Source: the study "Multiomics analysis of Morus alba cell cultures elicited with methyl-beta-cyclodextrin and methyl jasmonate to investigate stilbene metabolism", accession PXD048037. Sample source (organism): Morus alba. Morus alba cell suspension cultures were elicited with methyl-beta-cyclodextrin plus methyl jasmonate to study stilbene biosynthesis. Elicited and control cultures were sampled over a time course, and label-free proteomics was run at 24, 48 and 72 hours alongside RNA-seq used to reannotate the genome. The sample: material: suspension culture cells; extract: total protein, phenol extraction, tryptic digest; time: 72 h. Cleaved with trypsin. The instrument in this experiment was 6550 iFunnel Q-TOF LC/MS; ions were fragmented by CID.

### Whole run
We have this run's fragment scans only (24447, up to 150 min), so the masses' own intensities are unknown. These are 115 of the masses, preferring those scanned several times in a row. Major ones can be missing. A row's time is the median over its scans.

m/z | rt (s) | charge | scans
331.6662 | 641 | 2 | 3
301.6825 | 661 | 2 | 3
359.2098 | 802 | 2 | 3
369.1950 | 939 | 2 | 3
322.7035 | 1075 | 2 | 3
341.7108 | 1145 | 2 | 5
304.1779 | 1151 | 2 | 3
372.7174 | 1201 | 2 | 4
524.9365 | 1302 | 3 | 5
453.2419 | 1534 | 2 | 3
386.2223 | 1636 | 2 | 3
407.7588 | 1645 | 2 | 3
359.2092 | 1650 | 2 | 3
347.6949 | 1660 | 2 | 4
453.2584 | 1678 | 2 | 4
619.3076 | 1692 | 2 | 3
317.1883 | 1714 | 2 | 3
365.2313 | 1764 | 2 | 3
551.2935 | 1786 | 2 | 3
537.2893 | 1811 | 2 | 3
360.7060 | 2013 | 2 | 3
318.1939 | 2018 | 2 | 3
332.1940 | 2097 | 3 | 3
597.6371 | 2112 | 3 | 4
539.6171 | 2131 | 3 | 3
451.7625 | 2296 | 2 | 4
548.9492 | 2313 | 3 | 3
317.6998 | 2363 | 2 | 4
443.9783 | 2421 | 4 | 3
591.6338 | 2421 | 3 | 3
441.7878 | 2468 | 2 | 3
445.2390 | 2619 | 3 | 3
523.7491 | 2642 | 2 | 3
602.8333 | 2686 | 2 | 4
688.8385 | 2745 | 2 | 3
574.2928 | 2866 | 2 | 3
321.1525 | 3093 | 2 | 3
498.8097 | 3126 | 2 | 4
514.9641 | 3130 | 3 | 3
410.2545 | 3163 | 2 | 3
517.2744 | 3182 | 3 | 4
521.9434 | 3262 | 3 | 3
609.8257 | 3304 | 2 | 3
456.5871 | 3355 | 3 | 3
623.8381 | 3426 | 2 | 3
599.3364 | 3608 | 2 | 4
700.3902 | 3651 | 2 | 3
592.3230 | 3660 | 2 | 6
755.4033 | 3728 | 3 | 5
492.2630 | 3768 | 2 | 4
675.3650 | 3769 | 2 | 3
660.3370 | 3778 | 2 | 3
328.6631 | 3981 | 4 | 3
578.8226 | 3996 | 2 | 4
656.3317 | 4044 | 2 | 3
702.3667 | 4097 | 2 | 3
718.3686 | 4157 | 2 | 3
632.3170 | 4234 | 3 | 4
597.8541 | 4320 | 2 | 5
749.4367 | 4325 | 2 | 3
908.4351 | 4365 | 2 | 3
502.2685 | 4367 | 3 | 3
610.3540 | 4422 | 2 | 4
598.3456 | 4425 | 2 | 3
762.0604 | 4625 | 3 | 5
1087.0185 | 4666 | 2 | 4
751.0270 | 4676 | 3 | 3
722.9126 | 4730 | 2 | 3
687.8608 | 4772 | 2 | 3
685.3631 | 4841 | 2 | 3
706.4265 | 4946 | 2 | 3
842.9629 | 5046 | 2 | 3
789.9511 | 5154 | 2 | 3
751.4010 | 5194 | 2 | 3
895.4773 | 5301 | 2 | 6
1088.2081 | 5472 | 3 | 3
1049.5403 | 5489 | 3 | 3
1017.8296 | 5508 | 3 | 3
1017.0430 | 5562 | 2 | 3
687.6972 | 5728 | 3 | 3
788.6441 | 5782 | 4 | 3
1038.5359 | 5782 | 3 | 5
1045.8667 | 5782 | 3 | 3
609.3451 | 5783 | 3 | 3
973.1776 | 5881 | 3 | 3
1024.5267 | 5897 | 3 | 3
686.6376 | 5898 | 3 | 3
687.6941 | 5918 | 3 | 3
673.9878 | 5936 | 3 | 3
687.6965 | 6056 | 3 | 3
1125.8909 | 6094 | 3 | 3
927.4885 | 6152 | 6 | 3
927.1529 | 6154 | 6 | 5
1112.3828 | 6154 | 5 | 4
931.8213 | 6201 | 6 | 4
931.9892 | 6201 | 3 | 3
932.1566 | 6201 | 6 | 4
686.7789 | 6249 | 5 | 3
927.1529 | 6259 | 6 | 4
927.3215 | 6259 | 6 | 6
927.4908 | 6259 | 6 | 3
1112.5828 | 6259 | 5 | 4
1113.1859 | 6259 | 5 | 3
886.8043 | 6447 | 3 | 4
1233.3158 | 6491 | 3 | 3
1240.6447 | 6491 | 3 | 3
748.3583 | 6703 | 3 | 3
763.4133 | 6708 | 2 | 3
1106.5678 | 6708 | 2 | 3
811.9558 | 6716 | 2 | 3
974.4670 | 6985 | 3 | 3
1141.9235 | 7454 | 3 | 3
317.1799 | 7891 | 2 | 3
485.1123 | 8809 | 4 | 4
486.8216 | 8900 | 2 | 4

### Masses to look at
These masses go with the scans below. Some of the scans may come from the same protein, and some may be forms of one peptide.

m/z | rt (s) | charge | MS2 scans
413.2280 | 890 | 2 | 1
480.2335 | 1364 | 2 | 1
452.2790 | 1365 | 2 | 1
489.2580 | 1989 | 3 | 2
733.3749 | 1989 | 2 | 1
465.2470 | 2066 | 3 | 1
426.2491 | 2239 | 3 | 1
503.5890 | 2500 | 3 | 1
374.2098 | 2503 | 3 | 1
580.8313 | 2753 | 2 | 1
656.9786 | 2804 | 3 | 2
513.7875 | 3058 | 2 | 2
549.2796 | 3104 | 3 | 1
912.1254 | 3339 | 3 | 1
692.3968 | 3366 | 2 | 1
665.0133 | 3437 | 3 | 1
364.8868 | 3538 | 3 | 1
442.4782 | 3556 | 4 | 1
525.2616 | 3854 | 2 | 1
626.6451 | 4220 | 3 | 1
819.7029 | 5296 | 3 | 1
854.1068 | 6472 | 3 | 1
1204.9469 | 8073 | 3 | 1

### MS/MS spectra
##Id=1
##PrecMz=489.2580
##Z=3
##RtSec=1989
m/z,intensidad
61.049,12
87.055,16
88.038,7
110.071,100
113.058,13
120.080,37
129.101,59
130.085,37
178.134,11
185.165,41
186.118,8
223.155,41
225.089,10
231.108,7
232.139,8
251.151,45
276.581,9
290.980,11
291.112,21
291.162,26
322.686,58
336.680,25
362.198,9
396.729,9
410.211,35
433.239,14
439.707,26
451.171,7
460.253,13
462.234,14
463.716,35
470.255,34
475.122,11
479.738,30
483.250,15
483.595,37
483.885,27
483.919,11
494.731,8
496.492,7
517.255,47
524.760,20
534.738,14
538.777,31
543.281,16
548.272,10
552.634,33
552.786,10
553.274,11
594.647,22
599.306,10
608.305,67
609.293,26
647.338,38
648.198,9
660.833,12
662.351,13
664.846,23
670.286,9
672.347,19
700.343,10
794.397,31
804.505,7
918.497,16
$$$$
Assignments: y(3) +SGK 291.162, y(4) +A 362.198, y(5) +A 433.239, y(6) +D 548.272, y(7) +V 647.338, y(8) +F 794.397, y(12)^2+ 608.305, y(13)^2+ +L 664.846, b(2) +HL 251.151, b(6) 672.347, b(6)^2+ 336.680, b(7)^2+ +F 410.211, b(8) +V 918.497, b(9)^2+ +D 517.255, b(10)^2+ +A 552.786, y(1)-H2O 129.101, y(1)-NH3 130.085, y(12)-H2O^2+ 599.306, a(2) 223.155, prec-H2O^3+ 483.250, Imm-N 87.055, Imm-D 88.038, Imm-H 110.071, Imm-F 120.080
Candidate peptides:
  HLINGHFVDAASGK, 0.99
From: aldehyde dehydrogenase (NAD(+)) (L484_014994, W9RMT5, Morus notabilis)

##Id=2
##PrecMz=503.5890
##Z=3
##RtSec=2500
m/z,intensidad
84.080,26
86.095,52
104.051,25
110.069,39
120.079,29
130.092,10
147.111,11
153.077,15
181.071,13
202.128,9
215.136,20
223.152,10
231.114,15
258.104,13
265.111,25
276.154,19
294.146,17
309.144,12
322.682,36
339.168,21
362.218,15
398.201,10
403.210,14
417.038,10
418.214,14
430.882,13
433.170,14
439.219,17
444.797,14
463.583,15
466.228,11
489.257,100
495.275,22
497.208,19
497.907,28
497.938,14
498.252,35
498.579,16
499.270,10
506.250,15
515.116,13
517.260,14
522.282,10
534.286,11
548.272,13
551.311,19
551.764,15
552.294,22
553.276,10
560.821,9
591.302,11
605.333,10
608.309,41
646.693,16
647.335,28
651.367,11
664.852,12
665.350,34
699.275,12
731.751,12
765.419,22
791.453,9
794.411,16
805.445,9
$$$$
Compared with scan 1, this peptide measures about 42.99 Da heavier. Recurring here: that scan's y(6), y(7), y(8), y(12)^2+ and y(13)^2+.
Assignments: y(1) +K 147.111, y(6) 548.272, y(7) +V 647.335, y(8) +F 794.411, y(9)^2+ +H 466.228, y(11)^2+ +NG 551.764, y(12)^2+ +I 608.309, y(13)^2+ +L 664.852, b(1) +[Carbamyl]-H 181.071, a(1) 153.077, prec-NH3^3+ 497.907, Imm-K-NH3 84.080, Imm-L/I 86.095, Imm-H 110.069, Imm-F 120.079
Candidate peptides:
  [Carbamyl]-HLINGHFVDAASGK, 0.90
From: aldehyde dehydrogenase (NAD(+)) (L484_014994, W9RMT5, Morus notabilis)

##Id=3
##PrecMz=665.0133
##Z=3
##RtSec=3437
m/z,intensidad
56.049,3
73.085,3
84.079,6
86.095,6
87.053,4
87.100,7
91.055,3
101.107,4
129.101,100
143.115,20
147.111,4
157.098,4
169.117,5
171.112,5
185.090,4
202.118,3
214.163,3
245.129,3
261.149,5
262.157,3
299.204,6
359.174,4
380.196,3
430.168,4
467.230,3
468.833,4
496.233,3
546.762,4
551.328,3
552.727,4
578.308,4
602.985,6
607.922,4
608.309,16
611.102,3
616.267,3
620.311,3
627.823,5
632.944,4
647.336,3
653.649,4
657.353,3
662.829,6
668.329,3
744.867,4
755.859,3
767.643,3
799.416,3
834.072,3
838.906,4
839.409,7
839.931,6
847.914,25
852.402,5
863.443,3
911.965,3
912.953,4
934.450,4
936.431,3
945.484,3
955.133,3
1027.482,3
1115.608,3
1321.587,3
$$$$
Assignments: y(1) +K 147.111, y(2) +N 261.149, y(5) +YMI 668.329, y(7) +HE 934.450, y(12)^2+ 755.859, y(14)^2+ +PS 847.914, y(15)^2+ +K 911.965, b(2) +GI 171.112, b(3) +K 299.204, b(8) 799.416, b(13)^2+ 744.867, y(1)-H2O 129.101, y(14)-H2O^2+ 838.906, y(14)-NH3^2+ 839.409, a(2) 143.115, internal MIN 359.174, internal HEY 430.168, Imm-K-NH3 84.079, Imm-L/I 86.095, Imm-N 87.053, Imm-K 101.107
Candidate peptides:
  GIKPSTTNFLHEYMINK, 0.90
From: Mitochondrial glycoprotein (L484_009891, W9S1Z5, Morus notabilis)

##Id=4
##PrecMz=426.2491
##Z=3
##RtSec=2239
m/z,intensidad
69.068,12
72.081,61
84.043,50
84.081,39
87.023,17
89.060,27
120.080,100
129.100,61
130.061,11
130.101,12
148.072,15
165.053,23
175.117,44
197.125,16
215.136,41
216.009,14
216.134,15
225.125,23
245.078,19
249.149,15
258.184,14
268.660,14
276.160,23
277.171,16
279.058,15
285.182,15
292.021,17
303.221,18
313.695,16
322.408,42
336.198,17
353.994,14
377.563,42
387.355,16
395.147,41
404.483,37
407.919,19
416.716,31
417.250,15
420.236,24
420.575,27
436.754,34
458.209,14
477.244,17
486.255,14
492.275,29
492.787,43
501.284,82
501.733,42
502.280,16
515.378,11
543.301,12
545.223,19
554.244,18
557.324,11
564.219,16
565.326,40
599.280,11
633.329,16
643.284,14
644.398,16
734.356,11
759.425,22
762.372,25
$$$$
Assignments: y(1) +R 175.117, y(4)^2+ +VIK 258.184, y(5) +E 644.398, y(6) +D 759.425, y(7)^2+ +I 436.754, y(8)^2+ +E 501.284, y(9)^2+ +K 565.326, b(5) 633.329, b(6) +E 762.372, y(5)-H2O^2+ 313.695, y(8)-H2O^2+ 492.275, b(9)-NH3^2+ 543.301, prec-H2O^3+ 420.236, prec-NH3^3+ 420.575, Imm-V 72.081, Imm-E-H2O 84.043, Imm-K-NH3 84.081, Imm-F 120.080
Candidate peptides:
  FKEIDEVIKR, 0.99
From: aldehyde dehydrogenase (NAD(+)) (L484_014994, W9RMT5, Morus notabilis)

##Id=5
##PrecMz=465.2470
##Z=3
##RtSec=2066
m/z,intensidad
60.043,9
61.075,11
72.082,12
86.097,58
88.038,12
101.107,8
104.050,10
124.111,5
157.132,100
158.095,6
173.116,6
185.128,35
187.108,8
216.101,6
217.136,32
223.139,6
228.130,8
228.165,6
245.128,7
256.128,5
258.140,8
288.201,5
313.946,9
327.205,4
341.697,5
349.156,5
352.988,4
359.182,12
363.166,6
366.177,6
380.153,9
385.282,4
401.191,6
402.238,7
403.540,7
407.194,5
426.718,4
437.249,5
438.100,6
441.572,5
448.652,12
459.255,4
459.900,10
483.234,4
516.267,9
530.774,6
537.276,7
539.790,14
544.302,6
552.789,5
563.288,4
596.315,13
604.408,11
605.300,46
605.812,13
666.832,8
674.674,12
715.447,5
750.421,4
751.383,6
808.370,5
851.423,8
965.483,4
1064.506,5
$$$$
Assignments: y(4) 402.238, y(8) 851.423, y(9) +N 965.483, y(10)^2+ +I 539.790, y(11)^2+ +M 605.300, b(2) +AI 185.128, y(2)-NH3 187.108, y(10)-H2O^2+ 530.774, a(2) 157.132, internal PTG 256.128, Imm-L/I 86.097, Imm-K 101.107, Imm-M 104.050
Candidate peptides:
  AIMINTPHNPTGK, 0.90
From: Methionine aminotransferase (L484_020169, W9QYB1, Morus notabilis)

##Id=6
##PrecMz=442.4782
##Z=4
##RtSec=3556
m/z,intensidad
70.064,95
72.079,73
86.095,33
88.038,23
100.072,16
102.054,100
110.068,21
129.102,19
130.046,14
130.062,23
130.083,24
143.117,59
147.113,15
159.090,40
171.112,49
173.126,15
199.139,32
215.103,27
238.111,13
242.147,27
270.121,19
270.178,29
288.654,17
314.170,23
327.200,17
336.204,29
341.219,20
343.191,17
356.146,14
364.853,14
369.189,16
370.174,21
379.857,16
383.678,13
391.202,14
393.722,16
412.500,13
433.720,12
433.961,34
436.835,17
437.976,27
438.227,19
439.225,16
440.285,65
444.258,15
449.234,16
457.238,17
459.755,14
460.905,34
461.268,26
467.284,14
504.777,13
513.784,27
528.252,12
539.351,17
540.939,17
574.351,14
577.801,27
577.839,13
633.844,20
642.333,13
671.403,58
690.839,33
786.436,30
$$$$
Assignments: no ion series assigned
Candidate peptides: no confident match

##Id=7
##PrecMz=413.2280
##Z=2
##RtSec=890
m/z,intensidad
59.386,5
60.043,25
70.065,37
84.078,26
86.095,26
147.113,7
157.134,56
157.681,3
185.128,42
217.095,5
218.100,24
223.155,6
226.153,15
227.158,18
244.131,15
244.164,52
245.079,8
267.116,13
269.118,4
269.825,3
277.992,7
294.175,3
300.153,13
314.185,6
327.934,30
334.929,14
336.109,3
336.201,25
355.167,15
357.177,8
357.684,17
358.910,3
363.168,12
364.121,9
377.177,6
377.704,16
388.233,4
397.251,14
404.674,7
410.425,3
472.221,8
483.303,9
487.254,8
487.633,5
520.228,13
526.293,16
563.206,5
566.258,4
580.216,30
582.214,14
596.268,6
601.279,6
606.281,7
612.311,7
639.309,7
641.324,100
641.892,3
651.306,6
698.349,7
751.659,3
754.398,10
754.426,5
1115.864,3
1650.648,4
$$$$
Assignments: y(1) +K 147.113, y(3) +HL 397.251, y(4) +E 526.293, y(5) +D 641.324, y(6) +L 754.398, y(6)^2+ 377.704, b(2) +AL 185.128, b(3) +D 300.153, b(5) +EH 566.258, a(2) 157.134, Imm-L/I 86.095
Candidate peptides:
  ALDEHLK, 0.90
From: Glutathione S-transferase (L484_025426, W9RCX8, Morus notabilis)

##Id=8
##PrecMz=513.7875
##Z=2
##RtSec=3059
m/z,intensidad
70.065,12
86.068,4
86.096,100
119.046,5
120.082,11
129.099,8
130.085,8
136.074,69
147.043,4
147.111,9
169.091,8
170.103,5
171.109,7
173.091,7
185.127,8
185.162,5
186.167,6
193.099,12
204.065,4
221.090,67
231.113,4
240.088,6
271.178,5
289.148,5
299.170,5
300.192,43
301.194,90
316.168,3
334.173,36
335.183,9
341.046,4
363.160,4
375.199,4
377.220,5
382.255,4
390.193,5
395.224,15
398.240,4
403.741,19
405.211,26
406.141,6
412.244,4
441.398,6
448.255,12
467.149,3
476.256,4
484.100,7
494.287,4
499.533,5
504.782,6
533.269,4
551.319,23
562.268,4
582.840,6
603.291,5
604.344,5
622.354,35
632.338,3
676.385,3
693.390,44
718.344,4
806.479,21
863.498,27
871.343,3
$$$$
Assignments: y(1) +K 147.111, y(3) +FT 395.224, y(5) +GV 551.319, y(6) +A 622.354, y(7) +A 693.390, y(8) +L 806.479, y(8)^2+ 403.741, y(9) +G 863.498, b(2) +YG 221.090, b(3) +L 334.173, b(4) +A 405.211, b(5) +A 476.256, b(6) +G 533.269, b(7) +V 632.338, y(1)-NH3 130.085, y(3)-H2O 377.220, y(6)-H2O 604.344, b(3)-H2O 316.168, a(2) 193.099, a(5) 448.255, prec-H2O^2+ 504.782, internal LA 185.127, internal AAGV 299.170, internal AGVF 375.199, Imm-L/I 86.096, Imm-F 120.082, Imm-Y 136.074
Candidate peptides:
  YGLAAGVFTK, 0.99
From: aldehyde dehydrogenase (NAD(+)) (L484_014994, W9RMT5, Morus notabilis)

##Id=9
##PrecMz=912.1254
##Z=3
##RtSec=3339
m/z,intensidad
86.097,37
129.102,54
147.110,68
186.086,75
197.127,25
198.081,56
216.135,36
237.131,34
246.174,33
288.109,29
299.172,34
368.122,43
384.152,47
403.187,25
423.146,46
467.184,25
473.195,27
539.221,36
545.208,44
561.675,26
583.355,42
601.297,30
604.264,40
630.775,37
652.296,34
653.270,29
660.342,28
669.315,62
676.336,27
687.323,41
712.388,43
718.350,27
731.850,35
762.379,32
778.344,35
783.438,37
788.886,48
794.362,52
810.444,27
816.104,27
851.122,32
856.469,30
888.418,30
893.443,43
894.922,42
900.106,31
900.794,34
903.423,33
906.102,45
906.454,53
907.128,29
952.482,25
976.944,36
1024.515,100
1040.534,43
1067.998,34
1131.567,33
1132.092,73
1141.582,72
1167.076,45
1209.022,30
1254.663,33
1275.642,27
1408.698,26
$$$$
Assignments: y(1) +K 147.110, y(5) 583.355, y(6) +E 712.388, y(7) +A 783.438, y(10) +EGA 1040.534, y(11) +T 1141.582, y(12) +L 1254.663, y(20)^2+ 1024.515, y(22)^2+ +TL 1131.567, b(2) +AN 186.086, b(5) +SEA 473.195, b(7) +TL 687.323, y(1)-H2O 129.102, y(15)-H2O^2+ 762.379, b(4)-H2O 384.152, b(7)-H2O 669.315, b(15)-H2O^2+ 731.850, b(16)-NH3^2+ 788.886, b(18)-H2O^2+ 903.423, b(22)-NH3^2+ 1067.998, prec-H2O^3+ 906.102, prec-NH3^3+ 906.454, Imm-L/I 86.097
Candidate peptides:
  ANSEATLGTYKGDATLTEGAAESLHVK, 0.40

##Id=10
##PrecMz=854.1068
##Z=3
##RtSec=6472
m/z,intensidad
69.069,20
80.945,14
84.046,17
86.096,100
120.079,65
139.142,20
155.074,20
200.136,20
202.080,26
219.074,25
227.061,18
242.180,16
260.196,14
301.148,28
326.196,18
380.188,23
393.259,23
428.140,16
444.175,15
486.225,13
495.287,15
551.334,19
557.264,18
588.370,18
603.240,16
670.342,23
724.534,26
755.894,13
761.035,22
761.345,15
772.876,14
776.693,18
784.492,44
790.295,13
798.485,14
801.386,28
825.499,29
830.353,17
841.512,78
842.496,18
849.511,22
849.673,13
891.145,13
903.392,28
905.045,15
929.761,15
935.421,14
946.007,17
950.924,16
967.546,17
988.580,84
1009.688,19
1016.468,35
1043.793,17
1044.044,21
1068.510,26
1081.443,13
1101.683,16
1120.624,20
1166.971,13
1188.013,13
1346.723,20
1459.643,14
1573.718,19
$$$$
Assignments: y(2) +LK 260.196, y(5) +QSI 588.370, y(7) +PV 784.492, y(8) +G 841.512, y(9) +F 988.580, y(10) +I 1101.683, y(10)^2+ 551.334, b(2) +SN 202.080, b(3) +V 301.148, b(7) 790.295, b(8) +L 903.392, b(9) +I 1016.468, b(13) 1459.643, Imm-E-H2O 84.046, Imm-L/I 86.096, Imm-F 120.079
Candidate peptides:
  SNVQDDMLIAQDEIFGPVQSILK, 0.99
From: aldehyde dehydrogenase (NAD(+)) (L484_014994, W9RMT5, Morus notabilis)

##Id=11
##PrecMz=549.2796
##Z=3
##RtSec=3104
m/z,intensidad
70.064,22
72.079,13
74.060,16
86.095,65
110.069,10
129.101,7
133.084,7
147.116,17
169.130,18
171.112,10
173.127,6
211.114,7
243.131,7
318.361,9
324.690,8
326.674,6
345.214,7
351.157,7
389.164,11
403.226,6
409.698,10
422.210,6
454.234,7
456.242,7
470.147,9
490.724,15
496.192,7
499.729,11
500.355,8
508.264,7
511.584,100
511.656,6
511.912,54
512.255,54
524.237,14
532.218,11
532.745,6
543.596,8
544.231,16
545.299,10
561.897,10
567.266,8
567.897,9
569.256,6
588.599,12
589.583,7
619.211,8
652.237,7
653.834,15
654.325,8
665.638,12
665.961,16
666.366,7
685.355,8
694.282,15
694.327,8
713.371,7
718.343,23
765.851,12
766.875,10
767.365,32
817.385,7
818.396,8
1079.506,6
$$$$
Assignments: y(1)^2+ +K 74.060, y(3) +PT 345.214, y(7) 817.385, y(8)^2+ +Y 490.724, y(9) +V 1079.506, y(11)^2+ +LN 653.834, y(12)^2+ +E 718.343, y(13)^2+ +P 766.875, y(13)^3+ 511.584, y(1)-H2O 129.101, prec-NH3^3+ 543.596, internal ELNV 456.242, Imm-P 70.064, Imm-V 72.079, Imm-L/I 86.095, Imm-H 110.069
Candidate peptides:
  LPELNVYGHDYPTK, 0.99
From: UDP-glucose 4-epimerase (L484_010554, W9SZ80, Morus notabilis)

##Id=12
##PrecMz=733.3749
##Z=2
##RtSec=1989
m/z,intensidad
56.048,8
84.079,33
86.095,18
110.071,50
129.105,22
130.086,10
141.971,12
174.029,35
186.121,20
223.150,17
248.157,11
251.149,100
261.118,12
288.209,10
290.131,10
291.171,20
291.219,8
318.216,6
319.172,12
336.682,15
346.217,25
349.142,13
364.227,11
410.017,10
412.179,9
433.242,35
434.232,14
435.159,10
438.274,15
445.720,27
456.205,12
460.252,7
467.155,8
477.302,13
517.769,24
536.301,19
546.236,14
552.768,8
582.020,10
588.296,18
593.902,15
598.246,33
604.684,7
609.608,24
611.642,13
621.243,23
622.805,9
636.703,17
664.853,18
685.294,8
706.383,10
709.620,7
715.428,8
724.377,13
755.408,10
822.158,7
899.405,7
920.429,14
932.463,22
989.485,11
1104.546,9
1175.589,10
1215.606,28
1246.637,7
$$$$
The same neutral mass as scan 1, at another charge and at about the same time. Shared peaks include scan 1's b(2), y(5) and y(13)^2+.
Assignments: y(3) +SGK 291.171, y(5) +AA 433.242, y(12) 1215.606, y(13)^2+ +L 664.853, b(2) +HL 251.149, b(3) +I 364.227, b(10) 1104.546, b(11) +A 1175.589, b(11)^2+ 588.296, y(1)-NH3 130.086, y(2)-H2O 186.121, b(3)-H2O 346.217, b(12)-H2O^2+ 622.805, a(2) 223.150, prec-H2O^2+ 724.377, Imm-L/I 86.095, Imm-H 110.071
Candidate peptides:
  HLINGHFVDAASGK, 0.90
From: aldehyde dehydrogenase (NAD(+)) (L484_014994, W9RMT5, Morus notabilis)

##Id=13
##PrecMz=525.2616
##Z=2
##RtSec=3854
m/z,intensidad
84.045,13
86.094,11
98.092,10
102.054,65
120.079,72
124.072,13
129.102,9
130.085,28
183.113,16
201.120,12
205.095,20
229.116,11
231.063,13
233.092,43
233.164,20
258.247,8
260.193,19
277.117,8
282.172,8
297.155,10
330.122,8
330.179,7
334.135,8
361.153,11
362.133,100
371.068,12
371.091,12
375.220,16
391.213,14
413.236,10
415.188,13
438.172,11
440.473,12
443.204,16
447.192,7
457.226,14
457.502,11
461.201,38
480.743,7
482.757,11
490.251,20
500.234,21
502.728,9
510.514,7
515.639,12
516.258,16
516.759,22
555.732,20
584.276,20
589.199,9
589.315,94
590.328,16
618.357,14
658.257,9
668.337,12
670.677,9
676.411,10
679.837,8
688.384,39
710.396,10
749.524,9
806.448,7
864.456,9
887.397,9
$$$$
Assignments: y(2) +IK 260.193, y(3) +D 375.220, y(4) +D 490.251, y(5) +V 589.315, y(6) +V 688.384, y(8)^2+ +FE 482.757, b(2) +[Formyl]-GF 233.092, b(3) +E 362.133, b(4) +V 461.201, y(1)-H2O 129.102, y(1)-NH3 130.085, a(2) 205.095, a(3) 334.135, prec-H2O^2+ 516.258, internal EV-CO 201.120, internal EV 229.116, internal FE 277.117, Imm-E-H2O 84.045, Imm-L/I 86.094, Imm-E 102.054, Imm-F 120.079
Candidate peptides:
  [Formyl]-GFEVVDDIK, 0.90
From: Peroxidase (L484_018475, W9SE23, Morus notabilis)

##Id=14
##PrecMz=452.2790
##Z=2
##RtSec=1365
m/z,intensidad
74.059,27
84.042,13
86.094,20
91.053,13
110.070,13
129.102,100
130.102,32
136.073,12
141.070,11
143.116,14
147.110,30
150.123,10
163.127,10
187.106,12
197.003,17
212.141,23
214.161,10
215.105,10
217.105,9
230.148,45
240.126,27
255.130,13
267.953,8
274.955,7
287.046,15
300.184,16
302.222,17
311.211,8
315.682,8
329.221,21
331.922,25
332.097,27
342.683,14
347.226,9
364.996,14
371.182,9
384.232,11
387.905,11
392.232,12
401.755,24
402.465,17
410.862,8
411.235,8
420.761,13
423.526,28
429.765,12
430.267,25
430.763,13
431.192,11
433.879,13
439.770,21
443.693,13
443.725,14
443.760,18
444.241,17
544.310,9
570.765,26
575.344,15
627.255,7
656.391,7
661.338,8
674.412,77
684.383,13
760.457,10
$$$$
Assignments: y(1) +K 147.110, y(3) +TV 347.226, y(5) +DI 575.344, y(6) +V 674.412, y(7)^2+ +K 401.755, b(2) +TK 230.148, b(3) +V 329.221, b(4) +D 444.241, y(1)-H2O 129.102, y(6)-H2O 656.391, b(2)-H2O 212.141, b(3)-H2O 311.211, a(1) 74.059, prec-NH3^2+ 443.760, Imm-L/I 86.094
Candidate peptides:
  TKVDITVK, 0.98
From: 20 kDa chaperonin, chloroplastic (L484_004086, W9R4V1, Morus notabilis)

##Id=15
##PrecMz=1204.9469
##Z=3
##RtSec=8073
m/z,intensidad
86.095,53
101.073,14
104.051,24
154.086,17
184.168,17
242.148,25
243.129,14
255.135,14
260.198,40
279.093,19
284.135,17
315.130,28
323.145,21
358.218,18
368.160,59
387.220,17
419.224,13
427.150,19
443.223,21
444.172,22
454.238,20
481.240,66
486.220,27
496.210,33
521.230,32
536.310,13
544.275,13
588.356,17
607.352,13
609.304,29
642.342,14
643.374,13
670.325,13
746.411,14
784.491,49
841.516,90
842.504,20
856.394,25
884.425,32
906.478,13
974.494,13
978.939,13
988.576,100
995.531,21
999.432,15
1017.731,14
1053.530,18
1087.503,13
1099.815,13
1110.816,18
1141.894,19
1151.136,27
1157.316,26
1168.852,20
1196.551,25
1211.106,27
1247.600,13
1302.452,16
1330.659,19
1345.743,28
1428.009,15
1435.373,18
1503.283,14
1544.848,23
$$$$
Against scan 10, the neutral mass is about 1052.52 Da heavier. Shared peaks include that scan's y(2), y(7), y(8) and y(9).
Assignments: y(2) +LK 260.198, y(7) 784.491, y(8) +G 841.516, y(9) +F 988.576, y(12) +DEI 1345.743, y(14) +AQ 1544.848, b(3) +GYF 368.160, b(4) +I 481.240, b(5) +Q 609.304, b(8) +PTV 906.478, b(9) +F 1053.530, y(11)-NH3^2+ 607.352, internal AQD 315.130, internal MLI 358.218, internal AQDE 444.172, internal QDEI 486.220, Imm-L/I 86.095, Imm-M 104.051
Candidate peptides:
  GYFIQPTVFSNVQDDMLIAQDEIFGPVQSILK, 0.90
From: aldehyde dehydrogenase (NAD(+)) (L484_014994, W9RMT5, Morus notabilis)

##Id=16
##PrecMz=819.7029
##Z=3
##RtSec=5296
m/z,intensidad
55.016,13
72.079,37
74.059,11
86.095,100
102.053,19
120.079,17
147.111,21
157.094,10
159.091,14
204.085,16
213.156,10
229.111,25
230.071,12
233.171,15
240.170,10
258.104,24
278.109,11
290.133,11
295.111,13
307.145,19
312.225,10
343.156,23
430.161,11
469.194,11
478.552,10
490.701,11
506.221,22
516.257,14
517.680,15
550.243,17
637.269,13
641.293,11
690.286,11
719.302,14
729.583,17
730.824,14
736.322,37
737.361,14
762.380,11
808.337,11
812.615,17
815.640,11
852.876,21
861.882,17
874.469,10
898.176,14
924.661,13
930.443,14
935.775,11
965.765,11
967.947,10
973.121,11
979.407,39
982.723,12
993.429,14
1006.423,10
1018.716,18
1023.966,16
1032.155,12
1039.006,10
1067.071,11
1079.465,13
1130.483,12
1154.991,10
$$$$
Assignments: y(1) +K 147.111, y(1)^2+ 74.059, y(2) +C[Carbamidomethyl] 307.145, y(4) +GW 550.243, y(7) +NEW 979.407, b(3) +IDN 343.156, b(4) +Y 506.221, b(5) +M 637.269, b(6) +V 736.322, b(8) +QQ[Deamidated] 993.429, y(14)-NH3^2+ 852.876, b(6)-NH3 719.302, Imm-V 72.079, Imm-L/I 86.095, Imm-E 102.053, Imm-W 159.091
Candidate peptides:
  IDNYMVQQ[Deamidated]LDGTVNEWGWC[Carbamidomethyl]K, 0.50
  IDNYMVQ[Deamidated]QLDGTVNEWGWC[Carbamidomethyl]K, 0.30
From: phosphopyruvate hydratase (L484_001983, W9R689, Morus notabilis), if the peptide is right

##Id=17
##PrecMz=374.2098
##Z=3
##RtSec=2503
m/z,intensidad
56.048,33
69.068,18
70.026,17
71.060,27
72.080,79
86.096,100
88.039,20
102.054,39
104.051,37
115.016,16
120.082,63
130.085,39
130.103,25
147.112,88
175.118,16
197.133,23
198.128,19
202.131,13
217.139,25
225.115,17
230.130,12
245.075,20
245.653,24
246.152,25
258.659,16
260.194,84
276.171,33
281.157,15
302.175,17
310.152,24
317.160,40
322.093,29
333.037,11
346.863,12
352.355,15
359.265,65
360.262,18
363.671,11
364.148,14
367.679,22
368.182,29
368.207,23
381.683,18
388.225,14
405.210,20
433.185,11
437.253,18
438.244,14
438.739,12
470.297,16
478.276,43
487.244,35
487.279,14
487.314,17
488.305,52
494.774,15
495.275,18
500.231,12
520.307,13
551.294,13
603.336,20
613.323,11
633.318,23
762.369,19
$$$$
Against scan 4, the neutral mass is about 156.12 Da lighter. The peaks in common include that scan's b(5) and b(6). Moved by the same mass, divided by the ion's charge: that scan's y(9)^2+ to 487.279 (y(8)^2+ here).
Assignments: y(1) +K 147.112, y(2) +I 260.194, y(3) +V 359.265, y(4) +E 488.305, y(5) +D 603.336, y(5)^2+ 302.175, y(8)^2+ +KEI 487.279, b(2) +FK 276.171, b(3) +E 405.210, b(5) +ID 633.318, b(5)^2+ 317.160, b(6) +E 762.369, b(6)^2+ 381.683, y(1)-NH3 130.085, y(4)-H2O 470.297, y(8)-H2O^2+ 478.276, prec-H2O^3+ 368.207, internal DE 245.075, Imm-V 72.080, Imm-L/I 86.096, Imm-D 88.039, Imm-E 102.054, Imm-F 120.082
Candidate peptides:
  FKEIDEVIK, 0.90
From: aldehyde dehydrogenase (NAD(+)) (L484_014994, W9RMT5, Morus notabilis)

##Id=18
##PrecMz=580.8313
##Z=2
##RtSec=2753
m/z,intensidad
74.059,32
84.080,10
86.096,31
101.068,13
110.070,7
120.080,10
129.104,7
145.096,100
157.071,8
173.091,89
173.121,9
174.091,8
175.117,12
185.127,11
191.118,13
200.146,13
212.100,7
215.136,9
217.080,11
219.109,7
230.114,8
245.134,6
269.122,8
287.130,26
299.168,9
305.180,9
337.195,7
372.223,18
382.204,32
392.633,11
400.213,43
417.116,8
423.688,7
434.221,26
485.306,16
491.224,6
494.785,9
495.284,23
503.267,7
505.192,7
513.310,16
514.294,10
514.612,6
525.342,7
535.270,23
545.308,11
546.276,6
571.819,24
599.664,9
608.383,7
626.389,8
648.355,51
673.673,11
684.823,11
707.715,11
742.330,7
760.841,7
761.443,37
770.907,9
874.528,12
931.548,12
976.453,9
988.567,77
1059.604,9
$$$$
Assignments: y(3) +ASK 305.180, y(4) +E 434.221, y(5) +T 535.270, y(6) +L 648.355, y(7) +L 761.443, y(8) +L 874.528, y(9) +G 931.548, y(10) +G 988.567, y(10)^2+ 494.785, y(11) +A 1059.604, b(2) +TA 173.091, b(3) +G 230.114, b(4) +G 287.130, b(5) +L 400.213, b(6) +L 513.310, b(7) +L 626.389, y(7)-H2O^2+ 372.223, b(3)-H2O 212.100, b(4)-H2O 269.122, b(5)-H2O 382.204, b(6)-H2O 495.284, b(7)-H2O 608.383, a(1) 74.059, a(2) 145.096, a(6) 485.306, prec-H2O^2+ 571.819, Imm-K-NH3 84.080, Imm-L/I 86.096
Candidate peptides:
  TAGGLLLTEASK, 0.99
From: 20 kDa chaperonin, chloroplastic (L484_004086, W9R4V1, Morus notabilis)

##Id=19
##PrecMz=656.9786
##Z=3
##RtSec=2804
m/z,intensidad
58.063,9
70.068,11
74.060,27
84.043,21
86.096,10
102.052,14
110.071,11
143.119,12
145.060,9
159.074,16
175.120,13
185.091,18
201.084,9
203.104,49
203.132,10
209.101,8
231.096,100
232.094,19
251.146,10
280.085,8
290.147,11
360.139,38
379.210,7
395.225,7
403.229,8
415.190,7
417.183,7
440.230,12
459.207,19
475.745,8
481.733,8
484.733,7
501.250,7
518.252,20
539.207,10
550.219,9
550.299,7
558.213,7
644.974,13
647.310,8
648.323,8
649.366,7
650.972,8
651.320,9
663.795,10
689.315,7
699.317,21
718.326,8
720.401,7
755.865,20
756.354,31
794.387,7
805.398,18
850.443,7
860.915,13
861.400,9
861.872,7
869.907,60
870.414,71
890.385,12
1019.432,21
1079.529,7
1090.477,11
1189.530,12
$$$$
Assignments: y(1) +R 175.120, y(2) +N[Deamidated] 290.147, y(3) +I 403.229, y(4) +D 518.252, y(5) +E 647.310, y(6) +A 718.326, y(7)^2+ +D 417.183, y(8) +G 890.385, y(9) +E 1019.432, y(10) +A 1090.477, y(11) +V 1189.530, y(12)^2+ +H 663.795, y(13)^2+ +A 699.317, y(14)^2+ +I 755.865, y(15)^2+ +V 805.398, y(16)^2+ +E 869.907, b(2) +TE 231.096, b(3) +E 360.139, b(4) +V 459.207, b(8)^2+ 440.230, b(9)^2+ +A 475.745, b(10) +E 1079.529, y(16)-H2O^2+ 860.915, y(16)-NH3^2+ 861.400, a(1) 74.060, a(2) 203.104, prec-H2O^3+ 650.972, internal AE 201.084, internal AH 209.101, internal AHVA 379.210, Imm-E-H2O 84.043, Imm-L/I 86.096, Imm-H 110.071, y(16)^2+ 13C 870.414
Candidate peptides:
  TEEVIAHVAEGDAEDIN[Deamidated]R, 0.99
From: aldehyde dehydrogenase (NAD(+)) (L484_014994, W9RMT5, Morus notabilis)

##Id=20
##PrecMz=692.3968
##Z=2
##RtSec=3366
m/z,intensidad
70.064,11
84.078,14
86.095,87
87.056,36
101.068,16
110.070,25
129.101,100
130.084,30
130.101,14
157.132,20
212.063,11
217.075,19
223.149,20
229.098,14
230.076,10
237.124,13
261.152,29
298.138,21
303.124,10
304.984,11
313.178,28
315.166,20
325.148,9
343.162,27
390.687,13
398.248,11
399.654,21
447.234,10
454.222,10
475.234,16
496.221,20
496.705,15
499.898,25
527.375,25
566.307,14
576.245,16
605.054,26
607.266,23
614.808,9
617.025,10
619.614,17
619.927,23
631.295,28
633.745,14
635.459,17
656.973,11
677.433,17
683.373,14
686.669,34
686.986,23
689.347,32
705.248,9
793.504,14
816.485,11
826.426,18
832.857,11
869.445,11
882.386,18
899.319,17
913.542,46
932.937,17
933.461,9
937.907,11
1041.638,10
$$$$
Assignments: y(3) +GGK 261.152, y(8) 816.485, y(9) +P 913.542, y(10) +K 1041.638, b(2) +[Formyl]-SN 230.076, b(3) +L 343.162, y(1)-H2O 129.101, y(1)-NH3 130.084, b(2)-H2O 212.063, b(3)-H2O 325.148, b(4)-NH3 454.222, a(3) 315.166, Imm-P 70.064, Imm-L/I 86.095, Imm-N 87.056
Candidate peptides:
  [Formyl]-SNLKPVTLELGGK, 0.30
  S[Formyl]NLKPVTLELGGK, 0.05
The site of the modification is ambiguous.
From: aldehyde dehydrogenase (NAD(+)) (L484_014994, W9RMT5, Morus notabilis), if the peptide is right

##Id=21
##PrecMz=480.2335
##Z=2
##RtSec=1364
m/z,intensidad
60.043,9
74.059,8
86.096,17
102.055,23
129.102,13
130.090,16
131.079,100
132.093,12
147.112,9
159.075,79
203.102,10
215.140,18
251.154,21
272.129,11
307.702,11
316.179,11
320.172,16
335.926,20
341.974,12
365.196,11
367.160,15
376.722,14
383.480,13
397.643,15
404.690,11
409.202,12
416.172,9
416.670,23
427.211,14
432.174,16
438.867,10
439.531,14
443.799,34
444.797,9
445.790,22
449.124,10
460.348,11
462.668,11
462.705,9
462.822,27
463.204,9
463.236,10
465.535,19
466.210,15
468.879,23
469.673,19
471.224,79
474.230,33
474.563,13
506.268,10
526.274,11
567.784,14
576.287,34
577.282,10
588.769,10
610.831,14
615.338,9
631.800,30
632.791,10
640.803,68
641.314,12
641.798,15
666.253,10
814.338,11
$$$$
Assignments: no ion series assigned
Candidate peptides: no confident match

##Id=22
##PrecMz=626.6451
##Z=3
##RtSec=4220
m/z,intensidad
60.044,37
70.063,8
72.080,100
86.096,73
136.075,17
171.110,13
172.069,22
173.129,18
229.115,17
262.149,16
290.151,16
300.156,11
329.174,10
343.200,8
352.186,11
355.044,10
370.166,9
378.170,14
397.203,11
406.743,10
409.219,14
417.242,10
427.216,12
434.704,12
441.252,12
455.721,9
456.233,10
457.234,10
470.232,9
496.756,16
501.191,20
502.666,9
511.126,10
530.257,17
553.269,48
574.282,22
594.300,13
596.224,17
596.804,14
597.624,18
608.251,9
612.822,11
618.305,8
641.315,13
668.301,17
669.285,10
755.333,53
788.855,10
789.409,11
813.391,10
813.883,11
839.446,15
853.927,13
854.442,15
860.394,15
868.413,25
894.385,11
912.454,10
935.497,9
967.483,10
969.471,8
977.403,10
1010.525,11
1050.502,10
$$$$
Assignments: y(2) +SR 262.149, y(3) +F 409.219, y(5) +GS 553.269, y(6) +D 668.301, y(7) +S 755.333, y(7)^2+ 378.170, y(8) +L 868.413, y(8)^2+ 434.704, y(9) +V 967.483, y(16)^2+ 853.927, b(2) +GN 172.069, b(4) +PT 370.166, b(10) 1010.525, internal VE 229.115, internal PTVE 427.216, internal PTVEVD 641.315, Imm-S 60.044, Imm-P 70.063, Imm-V 72.080, Imm-L/I 86.096
Candidate peptides:
  GNPTVEVDVVLSDGSFSR, 0.99
From: phosphopyruvate hydratase (L484_001983, W9R689, Morus notabilis)

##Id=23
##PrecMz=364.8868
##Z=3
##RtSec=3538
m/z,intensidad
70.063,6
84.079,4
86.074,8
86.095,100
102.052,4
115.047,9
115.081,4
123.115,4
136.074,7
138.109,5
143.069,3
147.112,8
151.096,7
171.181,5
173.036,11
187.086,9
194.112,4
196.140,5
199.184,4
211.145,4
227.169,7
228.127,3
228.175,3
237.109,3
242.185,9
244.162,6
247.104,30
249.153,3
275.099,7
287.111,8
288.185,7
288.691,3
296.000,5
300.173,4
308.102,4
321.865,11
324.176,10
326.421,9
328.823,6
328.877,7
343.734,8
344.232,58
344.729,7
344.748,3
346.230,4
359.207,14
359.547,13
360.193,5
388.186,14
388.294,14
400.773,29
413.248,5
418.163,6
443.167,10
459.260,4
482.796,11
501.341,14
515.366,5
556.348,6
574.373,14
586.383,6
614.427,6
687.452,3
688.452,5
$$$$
Assignments: y(1) +K 147.112, y(2)^2+ +K 138.109, y(3) +L 388.294, y(4) +W 574.373, y(5) +L 687.452, y(5)^2+ 344.232, y(6)^2+ +L 400.773, b(2)-H2O 275.099, b(3)-H2O 388.186, prec-NH3^3+ 359.207, internal LK 242.185, internal LW 300.173, Imm-L/I 86.095, Imm-Y 136.074
Candidate peptides:
  EYLLWLKK, 0.99
From: Mitochondrial glycoprotein (L484_009891, W9S1Z5, Morus notabilis)

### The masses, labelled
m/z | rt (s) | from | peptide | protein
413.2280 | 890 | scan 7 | ALDEHLK | Glutathione S-transferase (W9RCX8)
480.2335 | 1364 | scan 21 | unknown | -
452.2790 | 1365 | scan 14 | TKVDITVK | 20 kDa chaperonin, chloroplastic (W9R4V1)
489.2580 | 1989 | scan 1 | HLINGHFVDAASGK | aldehyde dehydrogenase (NAD(+)) (W9RMT5)
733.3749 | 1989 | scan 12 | HLINGHFVDAASGK | aldehyde dehydrogenase (NAD(+)) (W9RMT5)
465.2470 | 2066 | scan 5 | AIMINTPHNPTGK | Methionine aminotransferase (W9QYB1)
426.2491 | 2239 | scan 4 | FKEIDEVIKR | aldehyde dehydrogenase (NAD(+)) (W9RMT5)
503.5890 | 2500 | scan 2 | [Carbamyl]-HLINGHFVDAASGK | aldehyde dehydrogenase (NAD(+)) (W9RMT5)
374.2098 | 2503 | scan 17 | FKEIDEVIK | aldehyde dehydrogenase (NAD(+)) (W9RMT5)
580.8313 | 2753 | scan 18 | TAGGLLLTEASK | 20 kDa chaperonin, chloroplastic (W9R4V1)
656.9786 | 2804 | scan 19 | TEEVIAHVAEGDAEDIN[Deamidated]R | aldehyde dehydrogenase (NAD(+)) (W9RMT5)
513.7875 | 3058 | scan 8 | YGLAAGVFTK | aldehyde dehydrogenase (NAD(+)) (W9RMT5)
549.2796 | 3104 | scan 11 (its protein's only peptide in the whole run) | LPELNVYGHDYPTK | UDP-glucose 4-epimerase (W9SZ80) (rests on one peptide)
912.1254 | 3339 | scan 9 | ANSEATLGTYKGDATLTEGAAESLHVK (only a guess) | -
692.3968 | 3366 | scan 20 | [Formyl]-SNLKPVTLELGGK (only a guess) | aldehyde dehydrogenase (NAD(+)) (W9RMT5), if the peptide is right
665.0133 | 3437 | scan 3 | GIKPSTTNFLHEYMINK | Mitochondrial glycoprotein (W9S1Z5)
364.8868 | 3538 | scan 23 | EYLLWLKK | Mitochondrial glycoprotein (W9S1Z5)
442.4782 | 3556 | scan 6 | unknown | -
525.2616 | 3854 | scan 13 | [Formyl]-GFEVVDDIK | Peroxidase (W9SE23)
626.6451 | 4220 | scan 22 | GNPTVEVDVVLSDGSFSR | phosphopyruvate hydratase (W9R689)
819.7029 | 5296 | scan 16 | IDNYMVQQ[Deamidated]LDGTVNEWGWC[Carbamidomethyl]K (only a guess) | phosphopyruvate hydratase (W9R689), if the peptide is right
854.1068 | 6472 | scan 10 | SNVQDDMLIAQDEIFGPVQSILK | aldehyde dehydrogenase (NAD(+)) (W9RMT5)
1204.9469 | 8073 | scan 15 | GYFIQPTVFSNVQDDMLIAQDEIFGPVQSILK | aldehyde dehydrogenase (NAD(+)) (W9RMT5)

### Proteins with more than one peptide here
- Scans 1, 2, 4, 8, 10, 12, 15, 17 and 19: 7 peptides of aldehyde dehydrogenase (NAD(+)) (L484_014994, W9RMT5, Morus notabilis). These scans cover residues 68-81, 90-107, 423-464 and 470-479 of its 546 residues. Scan 20 may belong here too.
- Scans 3 and 23: 2 peptides of Mitochondrial glycoprotein (L484_009891, W9S1Z5, Morus notabilis). These scans cover residues 224-240 and 244-251 of its 258 residues.
- Scans 14 and 18: 2 peptides of 20 kDa chaperonin, chloroplastic (L484_004086, W9R4V1, Morus notabilis). These scans cover residues 113-120 and 180-191 of its 255 residues.